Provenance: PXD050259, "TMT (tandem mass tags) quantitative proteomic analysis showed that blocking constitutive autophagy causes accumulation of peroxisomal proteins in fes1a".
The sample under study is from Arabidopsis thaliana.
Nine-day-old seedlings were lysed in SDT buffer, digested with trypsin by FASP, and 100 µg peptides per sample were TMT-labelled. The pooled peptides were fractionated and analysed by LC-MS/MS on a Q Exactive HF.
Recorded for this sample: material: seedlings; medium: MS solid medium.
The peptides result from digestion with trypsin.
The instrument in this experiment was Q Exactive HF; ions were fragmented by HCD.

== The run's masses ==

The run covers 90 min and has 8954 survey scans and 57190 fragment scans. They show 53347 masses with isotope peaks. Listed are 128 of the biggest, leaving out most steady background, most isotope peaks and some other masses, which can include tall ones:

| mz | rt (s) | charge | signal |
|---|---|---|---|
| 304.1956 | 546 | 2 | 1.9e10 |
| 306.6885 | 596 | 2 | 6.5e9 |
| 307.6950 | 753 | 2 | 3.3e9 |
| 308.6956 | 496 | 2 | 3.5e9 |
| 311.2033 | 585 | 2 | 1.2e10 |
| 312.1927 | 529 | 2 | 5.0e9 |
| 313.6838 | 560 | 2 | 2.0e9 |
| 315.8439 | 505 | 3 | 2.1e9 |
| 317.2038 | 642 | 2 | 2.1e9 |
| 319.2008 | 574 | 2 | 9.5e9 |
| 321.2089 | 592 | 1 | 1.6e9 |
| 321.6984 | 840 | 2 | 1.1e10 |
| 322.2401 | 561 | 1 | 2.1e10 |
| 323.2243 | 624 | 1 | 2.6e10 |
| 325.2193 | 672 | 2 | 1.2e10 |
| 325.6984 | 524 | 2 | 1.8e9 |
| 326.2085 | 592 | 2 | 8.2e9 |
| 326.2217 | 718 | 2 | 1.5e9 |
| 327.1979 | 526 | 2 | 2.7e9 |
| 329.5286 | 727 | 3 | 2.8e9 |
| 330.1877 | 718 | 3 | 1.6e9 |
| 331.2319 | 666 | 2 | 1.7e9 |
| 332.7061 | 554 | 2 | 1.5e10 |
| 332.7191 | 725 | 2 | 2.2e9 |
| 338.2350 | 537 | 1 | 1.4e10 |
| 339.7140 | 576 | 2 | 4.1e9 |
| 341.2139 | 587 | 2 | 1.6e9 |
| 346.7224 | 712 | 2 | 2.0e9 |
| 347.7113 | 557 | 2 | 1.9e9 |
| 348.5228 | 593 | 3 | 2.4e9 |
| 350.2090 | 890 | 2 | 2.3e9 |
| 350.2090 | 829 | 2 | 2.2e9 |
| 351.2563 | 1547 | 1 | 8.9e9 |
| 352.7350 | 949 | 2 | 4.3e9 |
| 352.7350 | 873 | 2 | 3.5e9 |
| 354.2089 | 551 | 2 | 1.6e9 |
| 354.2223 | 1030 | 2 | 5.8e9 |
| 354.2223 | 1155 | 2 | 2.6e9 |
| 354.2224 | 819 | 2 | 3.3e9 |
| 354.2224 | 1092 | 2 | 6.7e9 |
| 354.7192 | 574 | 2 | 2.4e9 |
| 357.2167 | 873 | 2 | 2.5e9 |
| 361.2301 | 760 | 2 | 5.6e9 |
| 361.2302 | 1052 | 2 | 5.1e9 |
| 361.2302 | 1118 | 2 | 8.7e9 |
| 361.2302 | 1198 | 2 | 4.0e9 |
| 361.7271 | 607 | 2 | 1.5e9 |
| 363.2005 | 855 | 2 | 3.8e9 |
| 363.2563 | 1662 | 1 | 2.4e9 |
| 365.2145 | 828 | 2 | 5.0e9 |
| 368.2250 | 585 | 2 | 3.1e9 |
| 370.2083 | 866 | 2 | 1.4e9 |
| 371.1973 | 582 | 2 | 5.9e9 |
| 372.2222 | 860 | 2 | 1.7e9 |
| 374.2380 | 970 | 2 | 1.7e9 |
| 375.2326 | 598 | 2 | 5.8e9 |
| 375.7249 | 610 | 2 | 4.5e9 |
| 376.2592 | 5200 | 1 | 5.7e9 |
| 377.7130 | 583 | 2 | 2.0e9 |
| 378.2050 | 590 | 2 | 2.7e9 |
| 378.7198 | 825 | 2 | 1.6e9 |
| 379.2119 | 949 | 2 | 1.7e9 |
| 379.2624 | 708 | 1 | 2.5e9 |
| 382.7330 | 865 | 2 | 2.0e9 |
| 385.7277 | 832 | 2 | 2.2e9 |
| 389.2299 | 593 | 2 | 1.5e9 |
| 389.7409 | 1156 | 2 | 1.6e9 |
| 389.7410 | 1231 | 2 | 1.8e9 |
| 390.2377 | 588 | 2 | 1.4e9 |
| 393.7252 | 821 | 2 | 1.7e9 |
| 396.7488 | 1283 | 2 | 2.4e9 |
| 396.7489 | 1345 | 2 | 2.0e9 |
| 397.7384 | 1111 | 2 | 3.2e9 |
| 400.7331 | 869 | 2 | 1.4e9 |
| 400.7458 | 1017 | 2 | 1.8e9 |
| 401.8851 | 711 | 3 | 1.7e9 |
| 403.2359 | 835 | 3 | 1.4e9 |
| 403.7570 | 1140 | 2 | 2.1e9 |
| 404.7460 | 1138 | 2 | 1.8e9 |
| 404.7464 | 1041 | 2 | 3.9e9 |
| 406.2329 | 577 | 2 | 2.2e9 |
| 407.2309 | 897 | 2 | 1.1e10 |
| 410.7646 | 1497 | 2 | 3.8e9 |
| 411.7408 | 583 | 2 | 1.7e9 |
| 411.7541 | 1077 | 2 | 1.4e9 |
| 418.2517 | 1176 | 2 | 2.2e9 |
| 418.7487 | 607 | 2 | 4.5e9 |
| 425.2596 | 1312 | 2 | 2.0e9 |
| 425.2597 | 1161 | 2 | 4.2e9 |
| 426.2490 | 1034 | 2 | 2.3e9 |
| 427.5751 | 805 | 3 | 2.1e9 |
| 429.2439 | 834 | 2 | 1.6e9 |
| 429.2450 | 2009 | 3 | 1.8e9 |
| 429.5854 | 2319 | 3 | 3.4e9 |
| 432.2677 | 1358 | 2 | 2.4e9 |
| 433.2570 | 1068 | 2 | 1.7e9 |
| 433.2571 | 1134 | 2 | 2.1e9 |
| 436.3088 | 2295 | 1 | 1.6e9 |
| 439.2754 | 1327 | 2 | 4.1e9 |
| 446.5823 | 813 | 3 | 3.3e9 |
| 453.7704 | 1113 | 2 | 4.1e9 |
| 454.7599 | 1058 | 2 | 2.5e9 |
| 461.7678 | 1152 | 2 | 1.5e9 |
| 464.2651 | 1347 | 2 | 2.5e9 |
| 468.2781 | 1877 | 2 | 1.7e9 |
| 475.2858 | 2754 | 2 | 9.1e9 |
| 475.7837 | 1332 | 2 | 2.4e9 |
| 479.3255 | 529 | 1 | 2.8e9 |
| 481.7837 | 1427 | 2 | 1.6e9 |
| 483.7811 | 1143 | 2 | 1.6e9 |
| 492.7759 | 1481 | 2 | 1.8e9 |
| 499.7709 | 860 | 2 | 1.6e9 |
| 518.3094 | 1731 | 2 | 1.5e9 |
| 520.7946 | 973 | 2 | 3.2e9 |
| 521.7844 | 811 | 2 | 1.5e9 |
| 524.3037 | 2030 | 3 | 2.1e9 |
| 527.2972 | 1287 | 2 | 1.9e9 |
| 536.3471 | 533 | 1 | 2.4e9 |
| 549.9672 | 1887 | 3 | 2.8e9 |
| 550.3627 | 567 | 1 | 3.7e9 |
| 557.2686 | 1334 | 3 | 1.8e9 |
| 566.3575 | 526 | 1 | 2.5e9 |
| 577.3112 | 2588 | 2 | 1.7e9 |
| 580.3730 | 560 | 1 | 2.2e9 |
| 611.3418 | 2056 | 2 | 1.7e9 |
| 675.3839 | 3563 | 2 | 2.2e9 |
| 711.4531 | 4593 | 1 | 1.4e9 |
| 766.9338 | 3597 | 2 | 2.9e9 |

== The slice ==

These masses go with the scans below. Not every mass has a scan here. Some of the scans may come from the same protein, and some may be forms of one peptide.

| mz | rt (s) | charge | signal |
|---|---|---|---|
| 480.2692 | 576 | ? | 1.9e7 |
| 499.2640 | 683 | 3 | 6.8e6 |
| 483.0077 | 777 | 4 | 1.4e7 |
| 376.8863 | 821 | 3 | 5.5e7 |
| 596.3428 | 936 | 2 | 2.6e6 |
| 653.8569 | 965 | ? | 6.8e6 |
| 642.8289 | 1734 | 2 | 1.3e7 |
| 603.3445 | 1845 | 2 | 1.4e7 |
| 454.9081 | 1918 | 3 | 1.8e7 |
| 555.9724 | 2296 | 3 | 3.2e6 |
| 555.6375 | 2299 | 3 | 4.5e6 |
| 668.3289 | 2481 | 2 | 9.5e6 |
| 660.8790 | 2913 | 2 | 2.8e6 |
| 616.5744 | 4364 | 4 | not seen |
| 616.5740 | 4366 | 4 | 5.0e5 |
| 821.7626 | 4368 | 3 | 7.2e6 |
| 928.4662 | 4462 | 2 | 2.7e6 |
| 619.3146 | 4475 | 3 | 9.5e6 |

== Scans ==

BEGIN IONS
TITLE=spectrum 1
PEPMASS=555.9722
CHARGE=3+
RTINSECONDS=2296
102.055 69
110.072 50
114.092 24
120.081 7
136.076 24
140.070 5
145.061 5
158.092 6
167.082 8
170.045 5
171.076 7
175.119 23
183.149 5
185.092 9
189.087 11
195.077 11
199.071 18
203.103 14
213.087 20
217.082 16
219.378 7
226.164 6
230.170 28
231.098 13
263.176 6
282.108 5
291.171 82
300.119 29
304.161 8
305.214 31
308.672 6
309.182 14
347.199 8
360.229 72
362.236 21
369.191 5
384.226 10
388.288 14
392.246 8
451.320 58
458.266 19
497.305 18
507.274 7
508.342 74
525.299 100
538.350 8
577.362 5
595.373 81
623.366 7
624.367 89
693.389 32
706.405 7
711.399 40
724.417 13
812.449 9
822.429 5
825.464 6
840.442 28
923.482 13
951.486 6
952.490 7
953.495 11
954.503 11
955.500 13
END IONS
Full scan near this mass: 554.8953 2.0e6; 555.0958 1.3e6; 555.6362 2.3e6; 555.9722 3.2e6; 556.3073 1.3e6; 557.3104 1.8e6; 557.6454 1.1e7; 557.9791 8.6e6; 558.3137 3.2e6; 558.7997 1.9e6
First choice: (+304.21)-GYVSETESGK(+304.21) isolated at M+1
Chance of being right: 99%
From: Protochlorophyllide reductase B, chloroplastic (PORB, P21218)
What each peak is:
immonium E	102.055
immonium Y	136.076
int SG	145.061
int SE-CO	189.087
int SE-H2O	199.071
int ET-CO	203.103
int ET-H2O	213.087
int SE	217.082
y(1)++	226.164
int ET	231.098
tag ion	305.214
b(1)	362.236
y(1)	451.320
a(2)	497.305
y(2)	508.342
b(2)	525.299
y(3)-H2O	577.362
y(3)	595.373
b(3)	624.367
b(4)-H2O	693.389
y(4)-H2O	706.405
b(4)	711.399
y(4)	724.417
a(5)	812.449
b(5)-H2O	822.429
y(5)	825.464
b(5)	840.442
b(6)-H2O	923.482
y(6)	954.503
y(6) isotope	955.500

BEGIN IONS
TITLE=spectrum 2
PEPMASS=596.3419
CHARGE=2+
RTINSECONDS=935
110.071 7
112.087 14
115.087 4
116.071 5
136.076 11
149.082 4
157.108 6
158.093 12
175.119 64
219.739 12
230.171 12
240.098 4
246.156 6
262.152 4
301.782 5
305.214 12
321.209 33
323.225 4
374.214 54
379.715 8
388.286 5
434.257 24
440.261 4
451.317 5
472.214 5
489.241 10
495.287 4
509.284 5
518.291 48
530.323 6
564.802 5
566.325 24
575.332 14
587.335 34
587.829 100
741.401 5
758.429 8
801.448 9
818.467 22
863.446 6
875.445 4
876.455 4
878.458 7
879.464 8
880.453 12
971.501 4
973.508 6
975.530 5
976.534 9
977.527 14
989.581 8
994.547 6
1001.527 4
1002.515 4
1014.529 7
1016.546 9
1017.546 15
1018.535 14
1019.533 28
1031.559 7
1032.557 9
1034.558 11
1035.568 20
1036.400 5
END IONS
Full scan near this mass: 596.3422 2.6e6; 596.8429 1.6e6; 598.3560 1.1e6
First choice: (+304.21)-EIRDQAR
Chance of being right: 95%
From: Protein ABCI7, chloroplastic (ABCI7, Q9LQK7)
What each peak is:
immonium R-NH3	112.087
y(1)-H2O	157.108
y(1)-NH3	158.093
y(1)	175.119
y(2)	246.156
tag ion	305.214
y(3)	374.214
y(6)++	379.715
b(1)	434.257
y(4)-NH3	472.214
y(4)	489.241
b(6)++	509.284
prec-H2O++	587.335
prec-NH3++	587.829
y(6)-NH3	741.401
y(6)	758.429
b(4)-NH3	801.448
b(4)	818.467

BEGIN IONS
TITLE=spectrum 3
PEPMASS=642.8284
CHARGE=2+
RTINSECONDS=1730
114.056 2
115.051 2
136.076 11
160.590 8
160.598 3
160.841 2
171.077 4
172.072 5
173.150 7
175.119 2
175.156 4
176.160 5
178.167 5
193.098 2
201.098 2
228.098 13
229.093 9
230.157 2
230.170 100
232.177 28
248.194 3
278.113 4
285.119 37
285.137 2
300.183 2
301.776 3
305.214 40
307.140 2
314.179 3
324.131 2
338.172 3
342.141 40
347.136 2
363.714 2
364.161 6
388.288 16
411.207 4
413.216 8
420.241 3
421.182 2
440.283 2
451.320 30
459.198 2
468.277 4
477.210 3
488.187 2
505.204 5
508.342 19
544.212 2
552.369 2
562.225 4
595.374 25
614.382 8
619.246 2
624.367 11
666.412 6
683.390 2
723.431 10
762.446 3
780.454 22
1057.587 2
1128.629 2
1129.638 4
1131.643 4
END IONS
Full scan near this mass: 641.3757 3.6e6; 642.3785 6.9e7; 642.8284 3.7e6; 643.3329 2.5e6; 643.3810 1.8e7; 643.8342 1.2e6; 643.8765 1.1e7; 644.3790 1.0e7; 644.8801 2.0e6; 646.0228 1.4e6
First choice: (+42.01)-AGGGGYGGASGK(+304.21)
Chance of being right: 99%
From: Ras-related protein RABA4b (RABA4B, Q9SMQ6)
What each peak is:
b(1)	114.056
int GG	115.051
immonium Y	136.076
b(2)	171.077
int GGG	172.072
b(3)	228.098
int GGGG	229.093
int GGY	278.113
b(4)	285.119
tag ion	305.214
b(5)-H2O	324.131
b(5)	342.141
y(1)	451.320
a(6)	477.210
b(6)	505.204
y(2)	508.342
b(7)-H2O	544.212
b(7)	562.225
y(3)	595.374
b(8)	619.246
y(4)	666.412
y(5)	723.431
y(6)-H2O	762.446
y(6)	780.454

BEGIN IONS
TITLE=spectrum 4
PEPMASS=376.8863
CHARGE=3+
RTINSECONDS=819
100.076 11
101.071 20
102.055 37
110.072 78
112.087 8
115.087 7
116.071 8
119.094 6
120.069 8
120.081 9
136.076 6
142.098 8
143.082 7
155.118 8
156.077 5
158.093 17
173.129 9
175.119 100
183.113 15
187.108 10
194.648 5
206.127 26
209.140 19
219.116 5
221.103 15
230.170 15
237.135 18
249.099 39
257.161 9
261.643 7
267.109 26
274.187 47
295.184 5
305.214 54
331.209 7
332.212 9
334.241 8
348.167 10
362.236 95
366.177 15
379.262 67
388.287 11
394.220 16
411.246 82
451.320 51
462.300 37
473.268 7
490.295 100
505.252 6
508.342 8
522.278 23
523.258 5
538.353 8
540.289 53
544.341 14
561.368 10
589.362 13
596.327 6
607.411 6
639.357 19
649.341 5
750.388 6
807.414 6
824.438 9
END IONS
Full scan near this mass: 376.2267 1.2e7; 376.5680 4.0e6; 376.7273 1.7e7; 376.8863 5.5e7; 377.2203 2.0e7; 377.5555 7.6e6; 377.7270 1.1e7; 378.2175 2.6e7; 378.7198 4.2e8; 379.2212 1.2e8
First choice: (+304.21)-GQVEHVR
Chance of being right: 99%
From: non-specific serine/threonine protein kinase (AT9943_LOCUS264, A0A7G2DU36)
What each peak is:
immonium Q	101.071
immonium E	102.055
immonium H	110.072
immonium R-NH3	112.087
y(1)-NH3	158.093
y(1)	175.119
y(3)++	206.127
int HV-CO	209.140
int HV	237.135
int EH-H2O	249.099
y(2)-NH3	257.161
y(4)-H2O++	261.643
int EH	267.109
y(2)	274.187
tag ion	305.214
a(1)	334.241
int VEH-H2O	348.167
b(1)	362.236
int VEH	366.177
y(3)-NH3	394.220
y(3)	411.246
a(2)	462.300
b(2)-NH3	473.268
b(2)	490.295
y(4)-H2O	522.278
y(4)-NH3	523.258
y(4)	540.289
a(3)	561.368
b(3)	589.362
y(5)	639.357
y(6)-NH3	750.388

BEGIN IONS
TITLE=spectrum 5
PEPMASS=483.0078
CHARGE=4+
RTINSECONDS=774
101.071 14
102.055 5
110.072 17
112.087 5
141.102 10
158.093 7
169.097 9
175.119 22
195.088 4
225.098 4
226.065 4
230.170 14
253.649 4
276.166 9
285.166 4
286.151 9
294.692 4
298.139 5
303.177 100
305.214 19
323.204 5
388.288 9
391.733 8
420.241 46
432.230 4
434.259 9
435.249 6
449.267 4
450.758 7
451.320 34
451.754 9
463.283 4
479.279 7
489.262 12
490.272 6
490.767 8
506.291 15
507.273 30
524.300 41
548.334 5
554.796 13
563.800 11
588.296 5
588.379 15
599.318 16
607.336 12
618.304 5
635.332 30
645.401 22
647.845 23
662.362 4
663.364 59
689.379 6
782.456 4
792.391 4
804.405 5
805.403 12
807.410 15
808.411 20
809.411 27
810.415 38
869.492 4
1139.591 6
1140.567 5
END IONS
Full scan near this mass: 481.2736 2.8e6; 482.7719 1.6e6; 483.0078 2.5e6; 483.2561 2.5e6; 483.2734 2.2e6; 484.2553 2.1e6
First choice: (+304.21)-DSQPAEQSHGHK(+304.21)
Chance of being right: 99%
From: hypothetical protein (AT9943_LOCUS18461, A0A7G2F653)
What each peak is:
immonium Q	101.071
immonium E	102.055
immonium H	110.072
y(2)++	294.692
int PAE	298.139
tag ion	305.214
y(3)++	323.204
y(4)++	391.733
b(1)	420.241
y(9)+++	432.230
y(5)++	435.249
y(1)	451.320
a(2)	479.279
b(2)-H2O	489.262
y(6)-H2O++	490.272
y(6)-NH3++	490.767
b(2)	507.273
y(7)-H2O++	554.796
y(7)++	563.800
y(2)	588.379
y(8)++	599.318
a(3)	607.336
b(3)-NH3	618.304
b(3)	635.332
y(3)	645.401
y(9)++	647.845
y(4)	782.456
y(5)	869.492

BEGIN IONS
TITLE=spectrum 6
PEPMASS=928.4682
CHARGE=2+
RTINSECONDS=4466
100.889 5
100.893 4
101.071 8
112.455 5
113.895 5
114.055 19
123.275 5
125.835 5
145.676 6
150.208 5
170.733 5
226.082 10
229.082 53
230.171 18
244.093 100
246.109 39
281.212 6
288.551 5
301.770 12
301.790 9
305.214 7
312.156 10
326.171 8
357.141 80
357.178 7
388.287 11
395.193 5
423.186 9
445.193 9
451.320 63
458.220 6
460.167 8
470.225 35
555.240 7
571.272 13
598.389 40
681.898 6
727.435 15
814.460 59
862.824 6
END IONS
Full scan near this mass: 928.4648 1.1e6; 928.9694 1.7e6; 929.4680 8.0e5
First choice: (+42.01)-ADQLTDDQISEFK(+304.21)
Chance of being right: 99%
From: Calmodulin-2 (CAM2, P0DH97) (or a close relative)
What each peak is:
immonium Q	101.071
b(1)	114.055
b(2)	229.082
int DQ	244.093
tag ion	305.214
b(3)	357.141
int DQL	357.178
int LTDD	445.193
y(1)	451.320
int TDDQ	460.167
b(4)	470.225
b(5)	571.272
y(2)	598.389
y(3)	727.435
y(4)	814.460

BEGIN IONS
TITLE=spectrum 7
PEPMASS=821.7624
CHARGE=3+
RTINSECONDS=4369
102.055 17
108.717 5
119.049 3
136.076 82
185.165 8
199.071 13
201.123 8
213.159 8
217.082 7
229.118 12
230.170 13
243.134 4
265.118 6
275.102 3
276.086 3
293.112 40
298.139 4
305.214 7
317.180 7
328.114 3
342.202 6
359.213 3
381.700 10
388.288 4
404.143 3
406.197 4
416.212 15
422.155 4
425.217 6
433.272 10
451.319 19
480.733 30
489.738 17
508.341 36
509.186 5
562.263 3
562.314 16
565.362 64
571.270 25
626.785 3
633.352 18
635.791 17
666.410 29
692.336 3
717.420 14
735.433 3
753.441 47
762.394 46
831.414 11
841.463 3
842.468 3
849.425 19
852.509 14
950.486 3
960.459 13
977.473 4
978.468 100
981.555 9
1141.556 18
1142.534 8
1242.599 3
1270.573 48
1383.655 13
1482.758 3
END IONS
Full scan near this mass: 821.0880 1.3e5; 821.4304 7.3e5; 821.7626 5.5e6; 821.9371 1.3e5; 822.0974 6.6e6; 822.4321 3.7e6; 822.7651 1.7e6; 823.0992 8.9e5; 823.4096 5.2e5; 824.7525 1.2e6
First choice: (+304.21)-QEAESEYELVEVSTGGK(+304.21)
Chance of being right: 99%
From: Protein ABCI7, chloroplastic (ABCI7, Q9LQK7)
What each peak is:
immonium E	102.055
immonium Y	136.076
int LV-CO	185.165
int ES-H2O	199.071
int VE-CO	201.123
int LV	213.159
int ES	217.082
int VE	229.118
int EL	243.134
int EY-CO	265.118
int EY-H2O	275.102
int EY	293.112
tag ion	305.214
int ELV	342.202
int EYE-H2O	404.143
int YEL	406.197
int EYE	422.155
b(1)	433.272
y(1)	451.319
y(2)	508.341
int ESEY	509.186
b(2)	562.314
y(3)	565.362
b(3)	633.352
y(4)	666.410
y(5)-H2O	735.433
y(5)	753.441
b(4)	762.394
b(5)-H2O	831.414
b(5)	849.425
y(6)	852.509
b(6)-H2O	960.459
b(6)	978.468
y(7)	981.555
b(8)	1270.573
b(9)	1383.655

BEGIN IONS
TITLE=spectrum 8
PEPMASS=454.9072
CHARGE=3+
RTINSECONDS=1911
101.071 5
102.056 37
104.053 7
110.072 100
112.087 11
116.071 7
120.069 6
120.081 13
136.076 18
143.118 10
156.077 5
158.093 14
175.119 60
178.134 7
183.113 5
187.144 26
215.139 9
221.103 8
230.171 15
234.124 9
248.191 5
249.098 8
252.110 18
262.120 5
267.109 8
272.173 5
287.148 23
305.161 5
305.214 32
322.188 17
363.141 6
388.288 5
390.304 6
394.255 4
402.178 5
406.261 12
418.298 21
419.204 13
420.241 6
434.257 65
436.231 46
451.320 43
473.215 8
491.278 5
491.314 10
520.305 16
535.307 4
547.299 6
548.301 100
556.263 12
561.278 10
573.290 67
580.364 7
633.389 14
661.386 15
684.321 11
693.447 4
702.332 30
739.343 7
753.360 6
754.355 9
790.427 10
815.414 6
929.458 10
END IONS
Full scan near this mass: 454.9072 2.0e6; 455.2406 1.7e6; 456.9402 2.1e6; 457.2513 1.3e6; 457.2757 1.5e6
First choice: (+304.21)-ENLEHNFR
Chance of being right: 99%
From: Neuronal acetylcholine receptor subunit alpha-5 (Q8LFX2)
What each peak is:
immonium E	102.056
immonium H	110.072
immonium R-NH3	112.087
immonium F	120.081
y(1)-NH3	158.093
y(1)	175.119
int NF-CO	234.124
int EH-H2O	249.098
int HN	252.110
int NF	262.120
int EH	267.109
y(4)++	287.148
y(2)-NH3	305.161
tag ion	305.214
y(2)	322.188
a(1)	406.261
y(3)-NH3	419.204
b(1)	434.257
y(3)	436.231
a(2)	520.305
b(2)	548.301
y(4)-NH3	556.263
y(4)	573.290
a(3)	633.389
b(3)	661.386
y(5)-H2O	684.321
y(5)	702.332
b(4)	790.427
y(6)	815.414
y(7)	929.458

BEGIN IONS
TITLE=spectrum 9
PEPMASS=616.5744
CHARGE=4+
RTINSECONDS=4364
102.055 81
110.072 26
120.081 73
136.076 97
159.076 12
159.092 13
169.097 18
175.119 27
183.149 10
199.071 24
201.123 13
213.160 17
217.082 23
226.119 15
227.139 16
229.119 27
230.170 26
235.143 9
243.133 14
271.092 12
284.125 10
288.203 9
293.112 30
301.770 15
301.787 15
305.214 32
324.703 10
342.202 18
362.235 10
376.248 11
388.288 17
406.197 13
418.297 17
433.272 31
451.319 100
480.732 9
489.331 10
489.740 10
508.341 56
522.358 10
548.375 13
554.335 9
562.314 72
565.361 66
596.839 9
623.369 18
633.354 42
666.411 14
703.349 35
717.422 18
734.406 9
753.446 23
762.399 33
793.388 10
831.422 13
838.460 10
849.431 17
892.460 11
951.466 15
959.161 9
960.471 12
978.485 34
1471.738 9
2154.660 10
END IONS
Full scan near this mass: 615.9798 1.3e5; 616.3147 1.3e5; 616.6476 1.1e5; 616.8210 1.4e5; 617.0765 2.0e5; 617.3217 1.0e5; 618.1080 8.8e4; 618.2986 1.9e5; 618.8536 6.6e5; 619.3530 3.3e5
The same neutral mass as scan 7, in a different charge state and at about the same time. Shared peaks include that scan's b(4), b(5), b(6), y(1), y(2), y(3), y(4) and y(5).
First choice: (+304.21)-QEAESEYELVEVSTGGK(+304.21)
Chance of being right: 99%
From: Protein ABCI7, chloroplastic (ABCI7, Q9LQK7)
What each peak is:
immonium E	102.055
immonium Y	136.076
int TG	159.076
int ES-H2O	199.071
int VE-CO	201.123
int LV	213.160
int ES	217.082
int VE	229.119
int EL	243.133
int EY	293.112
tag ion	305.214
y(4)-H2O++	324.703
int ELV	342.202
int YEL	406.197
b(1)	433.272
y(1)	451.319
y(2)	508.341
b(2)	562.314
y(3)	565.361
b(3)	633.354
y(4)	666.411
y(11)-H2O++	734.406
y(5)	753.446
b(4)	762.399
b(5)-H2O	831.422
b(5)	849.431
b(6)-H2O	960.471
b(6)	978.485

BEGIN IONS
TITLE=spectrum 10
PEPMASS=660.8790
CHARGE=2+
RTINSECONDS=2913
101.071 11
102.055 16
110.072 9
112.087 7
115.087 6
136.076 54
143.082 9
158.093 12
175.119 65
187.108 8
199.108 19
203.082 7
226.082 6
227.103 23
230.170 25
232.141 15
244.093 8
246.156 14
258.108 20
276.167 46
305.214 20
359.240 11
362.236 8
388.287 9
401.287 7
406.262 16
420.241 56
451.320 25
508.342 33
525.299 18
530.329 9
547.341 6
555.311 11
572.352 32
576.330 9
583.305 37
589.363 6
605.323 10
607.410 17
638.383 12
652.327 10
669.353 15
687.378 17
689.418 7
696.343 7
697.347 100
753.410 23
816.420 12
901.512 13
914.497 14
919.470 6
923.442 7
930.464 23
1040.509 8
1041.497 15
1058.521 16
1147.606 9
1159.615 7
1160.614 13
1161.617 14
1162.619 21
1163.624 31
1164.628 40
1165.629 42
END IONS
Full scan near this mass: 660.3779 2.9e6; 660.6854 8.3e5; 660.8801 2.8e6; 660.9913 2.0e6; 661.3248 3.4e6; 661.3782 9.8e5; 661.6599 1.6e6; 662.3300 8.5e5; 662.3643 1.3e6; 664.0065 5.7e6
First choice: unidentified
Seems to contain ions of: (+304.21)-DYNPEQNEDNVLAR, 3+, precursor 660.99. Ions: y(1) 175.119, y(2) 246.156, y(3) 359.240, y(5) 572.352, b(2) 583.305, y(6) 687.378, b(3) 697.347, y(7) 816.420, b(5) 923.442, y(8) 930.464, y(9) 1058.521

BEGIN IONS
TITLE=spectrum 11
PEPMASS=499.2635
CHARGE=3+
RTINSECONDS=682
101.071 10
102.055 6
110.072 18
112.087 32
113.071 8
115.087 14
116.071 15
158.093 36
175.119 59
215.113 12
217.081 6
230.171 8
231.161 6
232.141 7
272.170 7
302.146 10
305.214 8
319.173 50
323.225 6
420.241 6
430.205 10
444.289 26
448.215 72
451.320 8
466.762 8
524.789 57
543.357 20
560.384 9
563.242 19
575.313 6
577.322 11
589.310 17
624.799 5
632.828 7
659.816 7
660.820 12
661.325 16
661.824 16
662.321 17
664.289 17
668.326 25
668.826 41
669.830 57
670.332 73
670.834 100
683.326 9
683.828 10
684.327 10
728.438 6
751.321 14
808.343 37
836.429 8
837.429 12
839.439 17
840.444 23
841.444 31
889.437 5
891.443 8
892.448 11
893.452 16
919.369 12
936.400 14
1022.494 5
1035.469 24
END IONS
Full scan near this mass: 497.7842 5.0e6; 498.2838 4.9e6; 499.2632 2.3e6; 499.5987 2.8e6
First choice: (+304.21)-RVQGSTDESGR
Chance of being right: 99%
From: hypothetical protein (AT9943_LOCUS18461, A0A7G2F653)
What each peak is:
immonium Q	101.071
immonium E	102.055
immonium R-NH3	112.087
y(1)-NH3	158.093
y(1)	175.119
y(2)-NH3	215.113
int TD	217.081
b(1)++	231.161
y(2)	232.141
y(3)-NH3	302.146
tag ion	305.214
y(3)	319.173
y(4)-H2O	430.205
y(4)	448.215
b(7)++	524.789
b(2)-NH3	543.357
b(2)	560.384
y(5)	563.242
b(8)++	589.310
b(9)++	632.828
y(6)	664.289
b(4)-NH3	728.438
y(7)	751.321
y(8)	808.343
y(9)-NH3	919.369
y(9)	936.400
y(10)	1035.469

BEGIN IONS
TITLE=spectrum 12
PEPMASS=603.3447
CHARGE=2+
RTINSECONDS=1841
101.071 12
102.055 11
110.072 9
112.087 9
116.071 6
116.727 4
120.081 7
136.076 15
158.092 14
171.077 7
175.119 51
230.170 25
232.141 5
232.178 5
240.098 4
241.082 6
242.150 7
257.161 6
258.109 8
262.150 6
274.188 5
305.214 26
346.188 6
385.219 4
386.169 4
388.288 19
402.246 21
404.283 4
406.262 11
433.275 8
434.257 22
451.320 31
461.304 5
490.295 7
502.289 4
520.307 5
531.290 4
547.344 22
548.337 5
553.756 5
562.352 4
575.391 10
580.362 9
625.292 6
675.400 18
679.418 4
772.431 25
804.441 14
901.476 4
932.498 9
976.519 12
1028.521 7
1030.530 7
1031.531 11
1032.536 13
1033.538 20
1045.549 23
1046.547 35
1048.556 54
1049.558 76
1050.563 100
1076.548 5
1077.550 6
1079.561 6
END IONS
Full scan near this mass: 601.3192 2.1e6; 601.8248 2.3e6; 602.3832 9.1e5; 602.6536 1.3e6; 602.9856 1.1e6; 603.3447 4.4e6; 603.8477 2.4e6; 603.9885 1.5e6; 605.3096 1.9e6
First choice: (+304.21)-ELQEQVR
Chance of being right: 80%
Next best: (+304.21)-EQLEQVR (confidence 15%)
Another sequence also explains some of the peaks.
From: Tetratricopeptide repeat domain-containing protein PYG7, chloroplastic (PYG7, B9DHG0), if the peptide is right
What each peak is (top candidate):
immonium Q	101.071
immonium E	102.055
immonium R-NH3	112.087
y(1)-NH3	158.092
y(1)	175.119
y(2)-NH3	257.161
y(2)	274.188
tag ion	305.214
y(3)-NH3	385.219
int QEQ	386.169
y(3)	402.246
a(1)	406.262
b(1)	434.257
y(4)	531.290
b(2)	547.344
b(3)	675.400
y(6)	772.431
b(4)	804.441
b(5)	932.498

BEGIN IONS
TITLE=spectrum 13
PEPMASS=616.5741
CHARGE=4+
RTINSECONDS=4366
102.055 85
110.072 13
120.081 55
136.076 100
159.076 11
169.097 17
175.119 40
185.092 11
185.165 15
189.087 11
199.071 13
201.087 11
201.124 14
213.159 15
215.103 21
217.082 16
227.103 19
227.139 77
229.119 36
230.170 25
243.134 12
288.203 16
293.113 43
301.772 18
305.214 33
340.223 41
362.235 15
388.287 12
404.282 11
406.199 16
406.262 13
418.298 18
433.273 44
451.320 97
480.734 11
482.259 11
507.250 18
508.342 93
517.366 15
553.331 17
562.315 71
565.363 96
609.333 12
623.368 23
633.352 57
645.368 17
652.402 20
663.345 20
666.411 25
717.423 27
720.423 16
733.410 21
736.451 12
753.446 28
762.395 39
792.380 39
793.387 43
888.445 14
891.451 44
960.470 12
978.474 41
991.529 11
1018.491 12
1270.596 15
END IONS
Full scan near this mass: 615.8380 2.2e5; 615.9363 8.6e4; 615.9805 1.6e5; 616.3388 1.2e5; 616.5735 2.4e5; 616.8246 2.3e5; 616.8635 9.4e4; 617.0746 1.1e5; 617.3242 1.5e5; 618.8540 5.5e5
The same precursor as scan 9 and at about the same time. Shared peaks include scan 9's b(3), b(4), b(6), y(1), y(2), y(3), y(4) and y(5).
First choice: (+304.21)-QEAESEYELVEVSTGGK(+304.21)
Chance of being right: 99%
From: Protein ABCI7, chloroplastic (ABCI7, Q9LQK7)
What each peak is:
immonium E	102.055
immonium Y	136.076
tag ion	305.214
int YEL	406.199
b(1)	433.273
y(1)	451.320
y(2)	508.342
b(2)	562.315
y(3)	565.363
b(3)	633.352
y(4)	666.411
y(5)	753.446
b(4)	762.395
b(6)	978.474

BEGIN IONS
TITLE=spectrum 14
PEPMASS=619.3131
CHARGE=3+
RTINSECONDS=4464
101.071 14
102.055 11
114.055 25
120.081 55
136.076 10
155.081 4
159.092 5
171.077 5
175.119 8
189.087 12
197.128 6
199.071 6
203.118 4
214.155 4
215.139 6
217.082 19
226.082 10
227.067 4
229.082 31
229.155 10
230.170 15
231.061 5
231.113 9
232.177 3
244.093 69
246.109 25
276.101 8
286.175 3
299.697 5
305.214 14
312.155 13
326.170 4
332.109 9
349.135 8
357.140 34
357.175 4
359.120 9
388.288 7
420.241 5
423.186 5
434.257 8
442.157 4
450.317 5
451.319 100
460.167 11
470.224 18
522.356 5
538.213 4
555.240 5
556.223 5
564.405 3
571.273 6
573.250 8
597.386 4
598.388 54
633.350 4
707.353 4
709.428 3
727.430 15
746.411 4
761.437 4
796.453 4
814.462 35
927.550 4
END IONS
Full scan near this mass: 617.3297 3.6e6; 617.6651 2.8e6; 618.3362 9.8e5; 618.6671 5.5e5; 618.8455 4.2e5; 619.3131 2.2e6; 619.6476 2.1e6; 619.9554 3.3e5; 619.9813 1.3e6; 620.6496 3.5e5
The same neutral mass as scan 6, at another charge and at about the same time. Recurring here: scan 6's b(2), b(3), b(4), b(5), y(1), y(2), y(3) and y(4).
First choice: (+42.01)-ADQLTDDQISEFK(+304.21)
Chance of being right: 99%
From: Calmodulin-2 (CAM2, P0DH97) (or a close relative)
What each peak is:
immonium Q	101.071
immonium E	102.055
b(1)	114.055
immonium F	120.081
int TD-CO	189.087
int LT-H2O	197.128
int TD-H2O	199.071
int LT	215.139
int TD	217.082
b(2)	229.082
int DD	231.061
int DQ	244.093
y(2)++	299.697
tag ion	305.214
int TDD	332.109
b(3)	357.140
int DQL	357.175
int DDQ	359.120
y(1)	451.319
int TDDQ	460.167
b(4)	470.224
b(5)	571.273
y(2)	598.388
y(3)	727.430
y(4)-H2O	796.453
y(4)	814.462
y(5)	927.550

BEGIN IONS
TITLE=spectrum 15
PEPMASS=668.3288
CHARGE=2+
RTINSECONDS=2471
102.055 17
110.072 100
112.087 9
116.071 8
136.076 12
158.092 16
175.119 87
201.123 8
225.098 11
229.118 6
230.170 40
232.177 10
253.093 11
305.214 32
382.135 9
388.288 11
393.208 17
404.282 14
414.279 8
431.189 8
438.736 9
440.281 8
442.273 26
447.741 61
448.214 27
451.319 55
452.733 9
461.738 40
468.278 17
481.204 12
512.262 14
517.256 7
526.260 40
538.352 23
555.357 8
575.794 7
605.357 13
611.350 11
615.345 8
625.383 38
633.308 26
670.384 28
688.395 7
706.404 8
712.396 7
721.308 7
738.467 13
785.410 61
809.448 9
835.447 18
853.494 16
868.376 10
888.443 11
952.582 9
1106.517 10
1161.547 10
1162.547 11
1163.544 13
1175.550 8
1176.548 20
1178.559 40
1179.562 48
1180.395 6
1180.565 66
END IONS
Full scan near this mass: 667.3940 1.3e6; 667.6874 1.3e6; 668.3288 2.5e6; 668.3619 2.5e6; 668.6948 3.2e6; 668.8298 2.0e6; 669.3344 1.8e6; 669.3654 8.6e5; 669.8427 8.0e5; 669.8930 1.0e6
First choice: (+304.21)-YFSGETGDR
Chance of being right: 98%
From: Protein ABCI7, chloroplastic (ABCI7, Q9LQK7)
What each peak is:
immonium E	102.055
immonium R-NH3	112.087
immonium Y	136.076
y(1)-NH3	158.092
y(1)	175.119
tag ion	305.214
y(4)-NH3	431.189
a(1)	440.281
y(4)	448.214
b(1)	468.278
b(2)	615.345
y(7)	721.308
y(8)	868.376
b(5)	888.443
b(8)	1161.547
b(8) isotope	1162.547
b(8) 2nd isotope	1163.544
Probable second peptide in the scan: (+304.21)-HLDDHEVDISSK(+304.21), 3+, precursor 668.36. Ions: y(1) 451.319, y(2) 538.352, b(2) 555.357, y(3) 625.383, b(3) 670.384, y(4) 738.467, b(4) 785.410, y(5) 853.494

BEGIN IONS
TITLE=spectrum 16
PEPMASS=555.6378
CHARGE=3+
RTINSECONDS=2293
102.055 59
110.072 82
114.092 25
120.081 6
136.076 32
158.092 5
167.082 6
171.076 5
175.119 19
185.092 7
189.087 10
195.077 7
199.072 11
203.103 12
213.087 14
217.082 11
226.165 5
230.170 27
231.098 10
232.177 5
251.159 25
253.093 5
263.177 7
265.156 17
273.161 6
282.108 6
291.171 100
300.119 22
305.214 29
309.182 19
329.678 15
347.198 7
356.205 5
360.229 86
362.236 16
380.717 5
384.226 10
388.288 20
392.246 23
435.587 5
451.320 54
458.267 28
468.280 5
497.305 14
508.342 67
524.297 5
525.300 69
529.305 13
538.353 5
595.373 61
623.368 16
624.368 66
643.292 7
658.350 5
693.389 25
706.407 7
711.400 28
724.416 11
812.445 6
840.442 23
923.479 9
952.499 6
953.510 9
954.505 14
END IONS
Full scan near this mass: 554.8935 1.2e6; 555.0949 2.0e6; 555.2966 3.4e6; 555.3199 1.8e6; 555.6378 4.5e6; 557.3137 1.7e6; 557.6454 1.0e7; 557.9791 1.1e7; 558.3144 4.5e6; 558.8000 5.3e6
First choice: (+304.21)-GYVSETESGK(+304.21)
Chance of being right: 99%
From: Protochlorophyllide reductase B, chloroplastic (PORB, P21218)
What each peak is:
immonium E	102.055
immonium Y	136.076
y(1)++	226.165
tag ion	305.214
b(1)	362.236
y(1)	451.320
a(2)	497.305
y(2)	508.342
b(2)	525.300
y(3)	595.373
b(3)	624.368
b(4)-H2O	693.389
y(4)-H2O	706.407
b(4)	711.400
y(4)	724.416
a(5)	812.445
b(5)	840.442
b(6)-H2O	923.479
y(6)	954.505

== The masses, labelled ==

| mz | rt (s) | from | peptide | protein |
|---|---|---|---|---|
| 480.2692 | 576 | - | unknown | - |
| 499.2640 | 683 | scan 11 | (+304.21)-RVQGSTDESGR | hypothetical protein (A0A7G2F653) |
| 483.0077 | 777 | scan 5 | (+304.21)-DSQPAEQSHGHK(+304.21) | hypothetical protein (A0A7G2F653) |
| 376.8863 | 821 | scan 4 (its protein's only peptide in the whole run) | (+304.21)-GQVEHVR | non-specific serine/threonine protein kinase (A0A7G2DU36) (rests on one peptide) |
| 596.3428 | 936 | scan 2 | (+304.21)-EIRDQAR | ABCI7 |
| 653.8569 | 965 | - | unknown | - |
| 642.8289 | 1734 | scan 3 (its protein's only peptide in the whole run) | (+42.01)-AGGGGYGGASGK(+304.21) | RABA4B (rests on one peptide) |
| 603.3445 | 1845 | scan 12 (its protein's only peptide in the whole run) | (+304.21)-ELQEQVR (uncertain) | PYG7, if the peptide is right (rests on one peptide) |
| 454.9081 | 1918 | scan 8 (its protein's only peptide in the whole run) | (+304.21)-ENLEHNFR | Neuronal acetylcholine receptor subunit alpha-5 (Q8LFX2) (rests on one peptide) |
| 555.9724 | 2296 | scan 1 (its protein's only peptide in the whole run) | (+304.21)-GYVSETESGK(+304.21) isolated at M+1 | PORB (rests on one peptide) |
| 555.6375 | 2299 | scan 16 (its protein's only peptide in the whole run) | (+304.21)-GYVSETESGK(+304.21) | PORB (rests on one peptide) |
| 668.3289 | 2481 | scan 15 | (+304.21)-YFSGETGDR | ABCI7 |
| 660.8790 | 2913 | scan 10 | unknown | - |
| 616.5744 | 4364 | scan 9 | (+304.21)-QEAESEYELVEVSTGGK(+304.21) | ABCI7 |
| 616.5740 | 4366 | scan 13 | (+304.21)-QEAESEYELVEVSTGGK(+304.21) | ABCI7 |
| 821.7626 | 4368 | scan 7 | (+304.21)-QEAESEYELVEVSTGGK(+304.21) | ABCI7 |
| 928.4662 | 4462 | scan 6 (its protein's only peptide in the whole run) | (+42.01)-ADQLTDDQISEFK(+304.21) | CAM2 (or a close relative) (rests on one peptide) |
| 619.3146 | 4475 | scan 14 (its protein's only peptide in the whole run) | (+42.01)-ADQLTDDQISEFK(+304.21) | CAM2 (or a close relative) (rests on one peptide) |

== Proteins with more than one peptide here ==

- Scans 2, 7, 9, 13 and 15: 3 peptides of Protein ABCI7, chloroplastic (ABCI7, Q9LQK7). These scans cover residues 208-216, 291-307 and 462-468 of its 475 residues.
- Scans 5 and 11: 2 peptides of hypothetical protein (AT9943_LOCUS18461, A0A7G2F653). These scans cover residues 594-605 and 852-862 of its 1016 residues.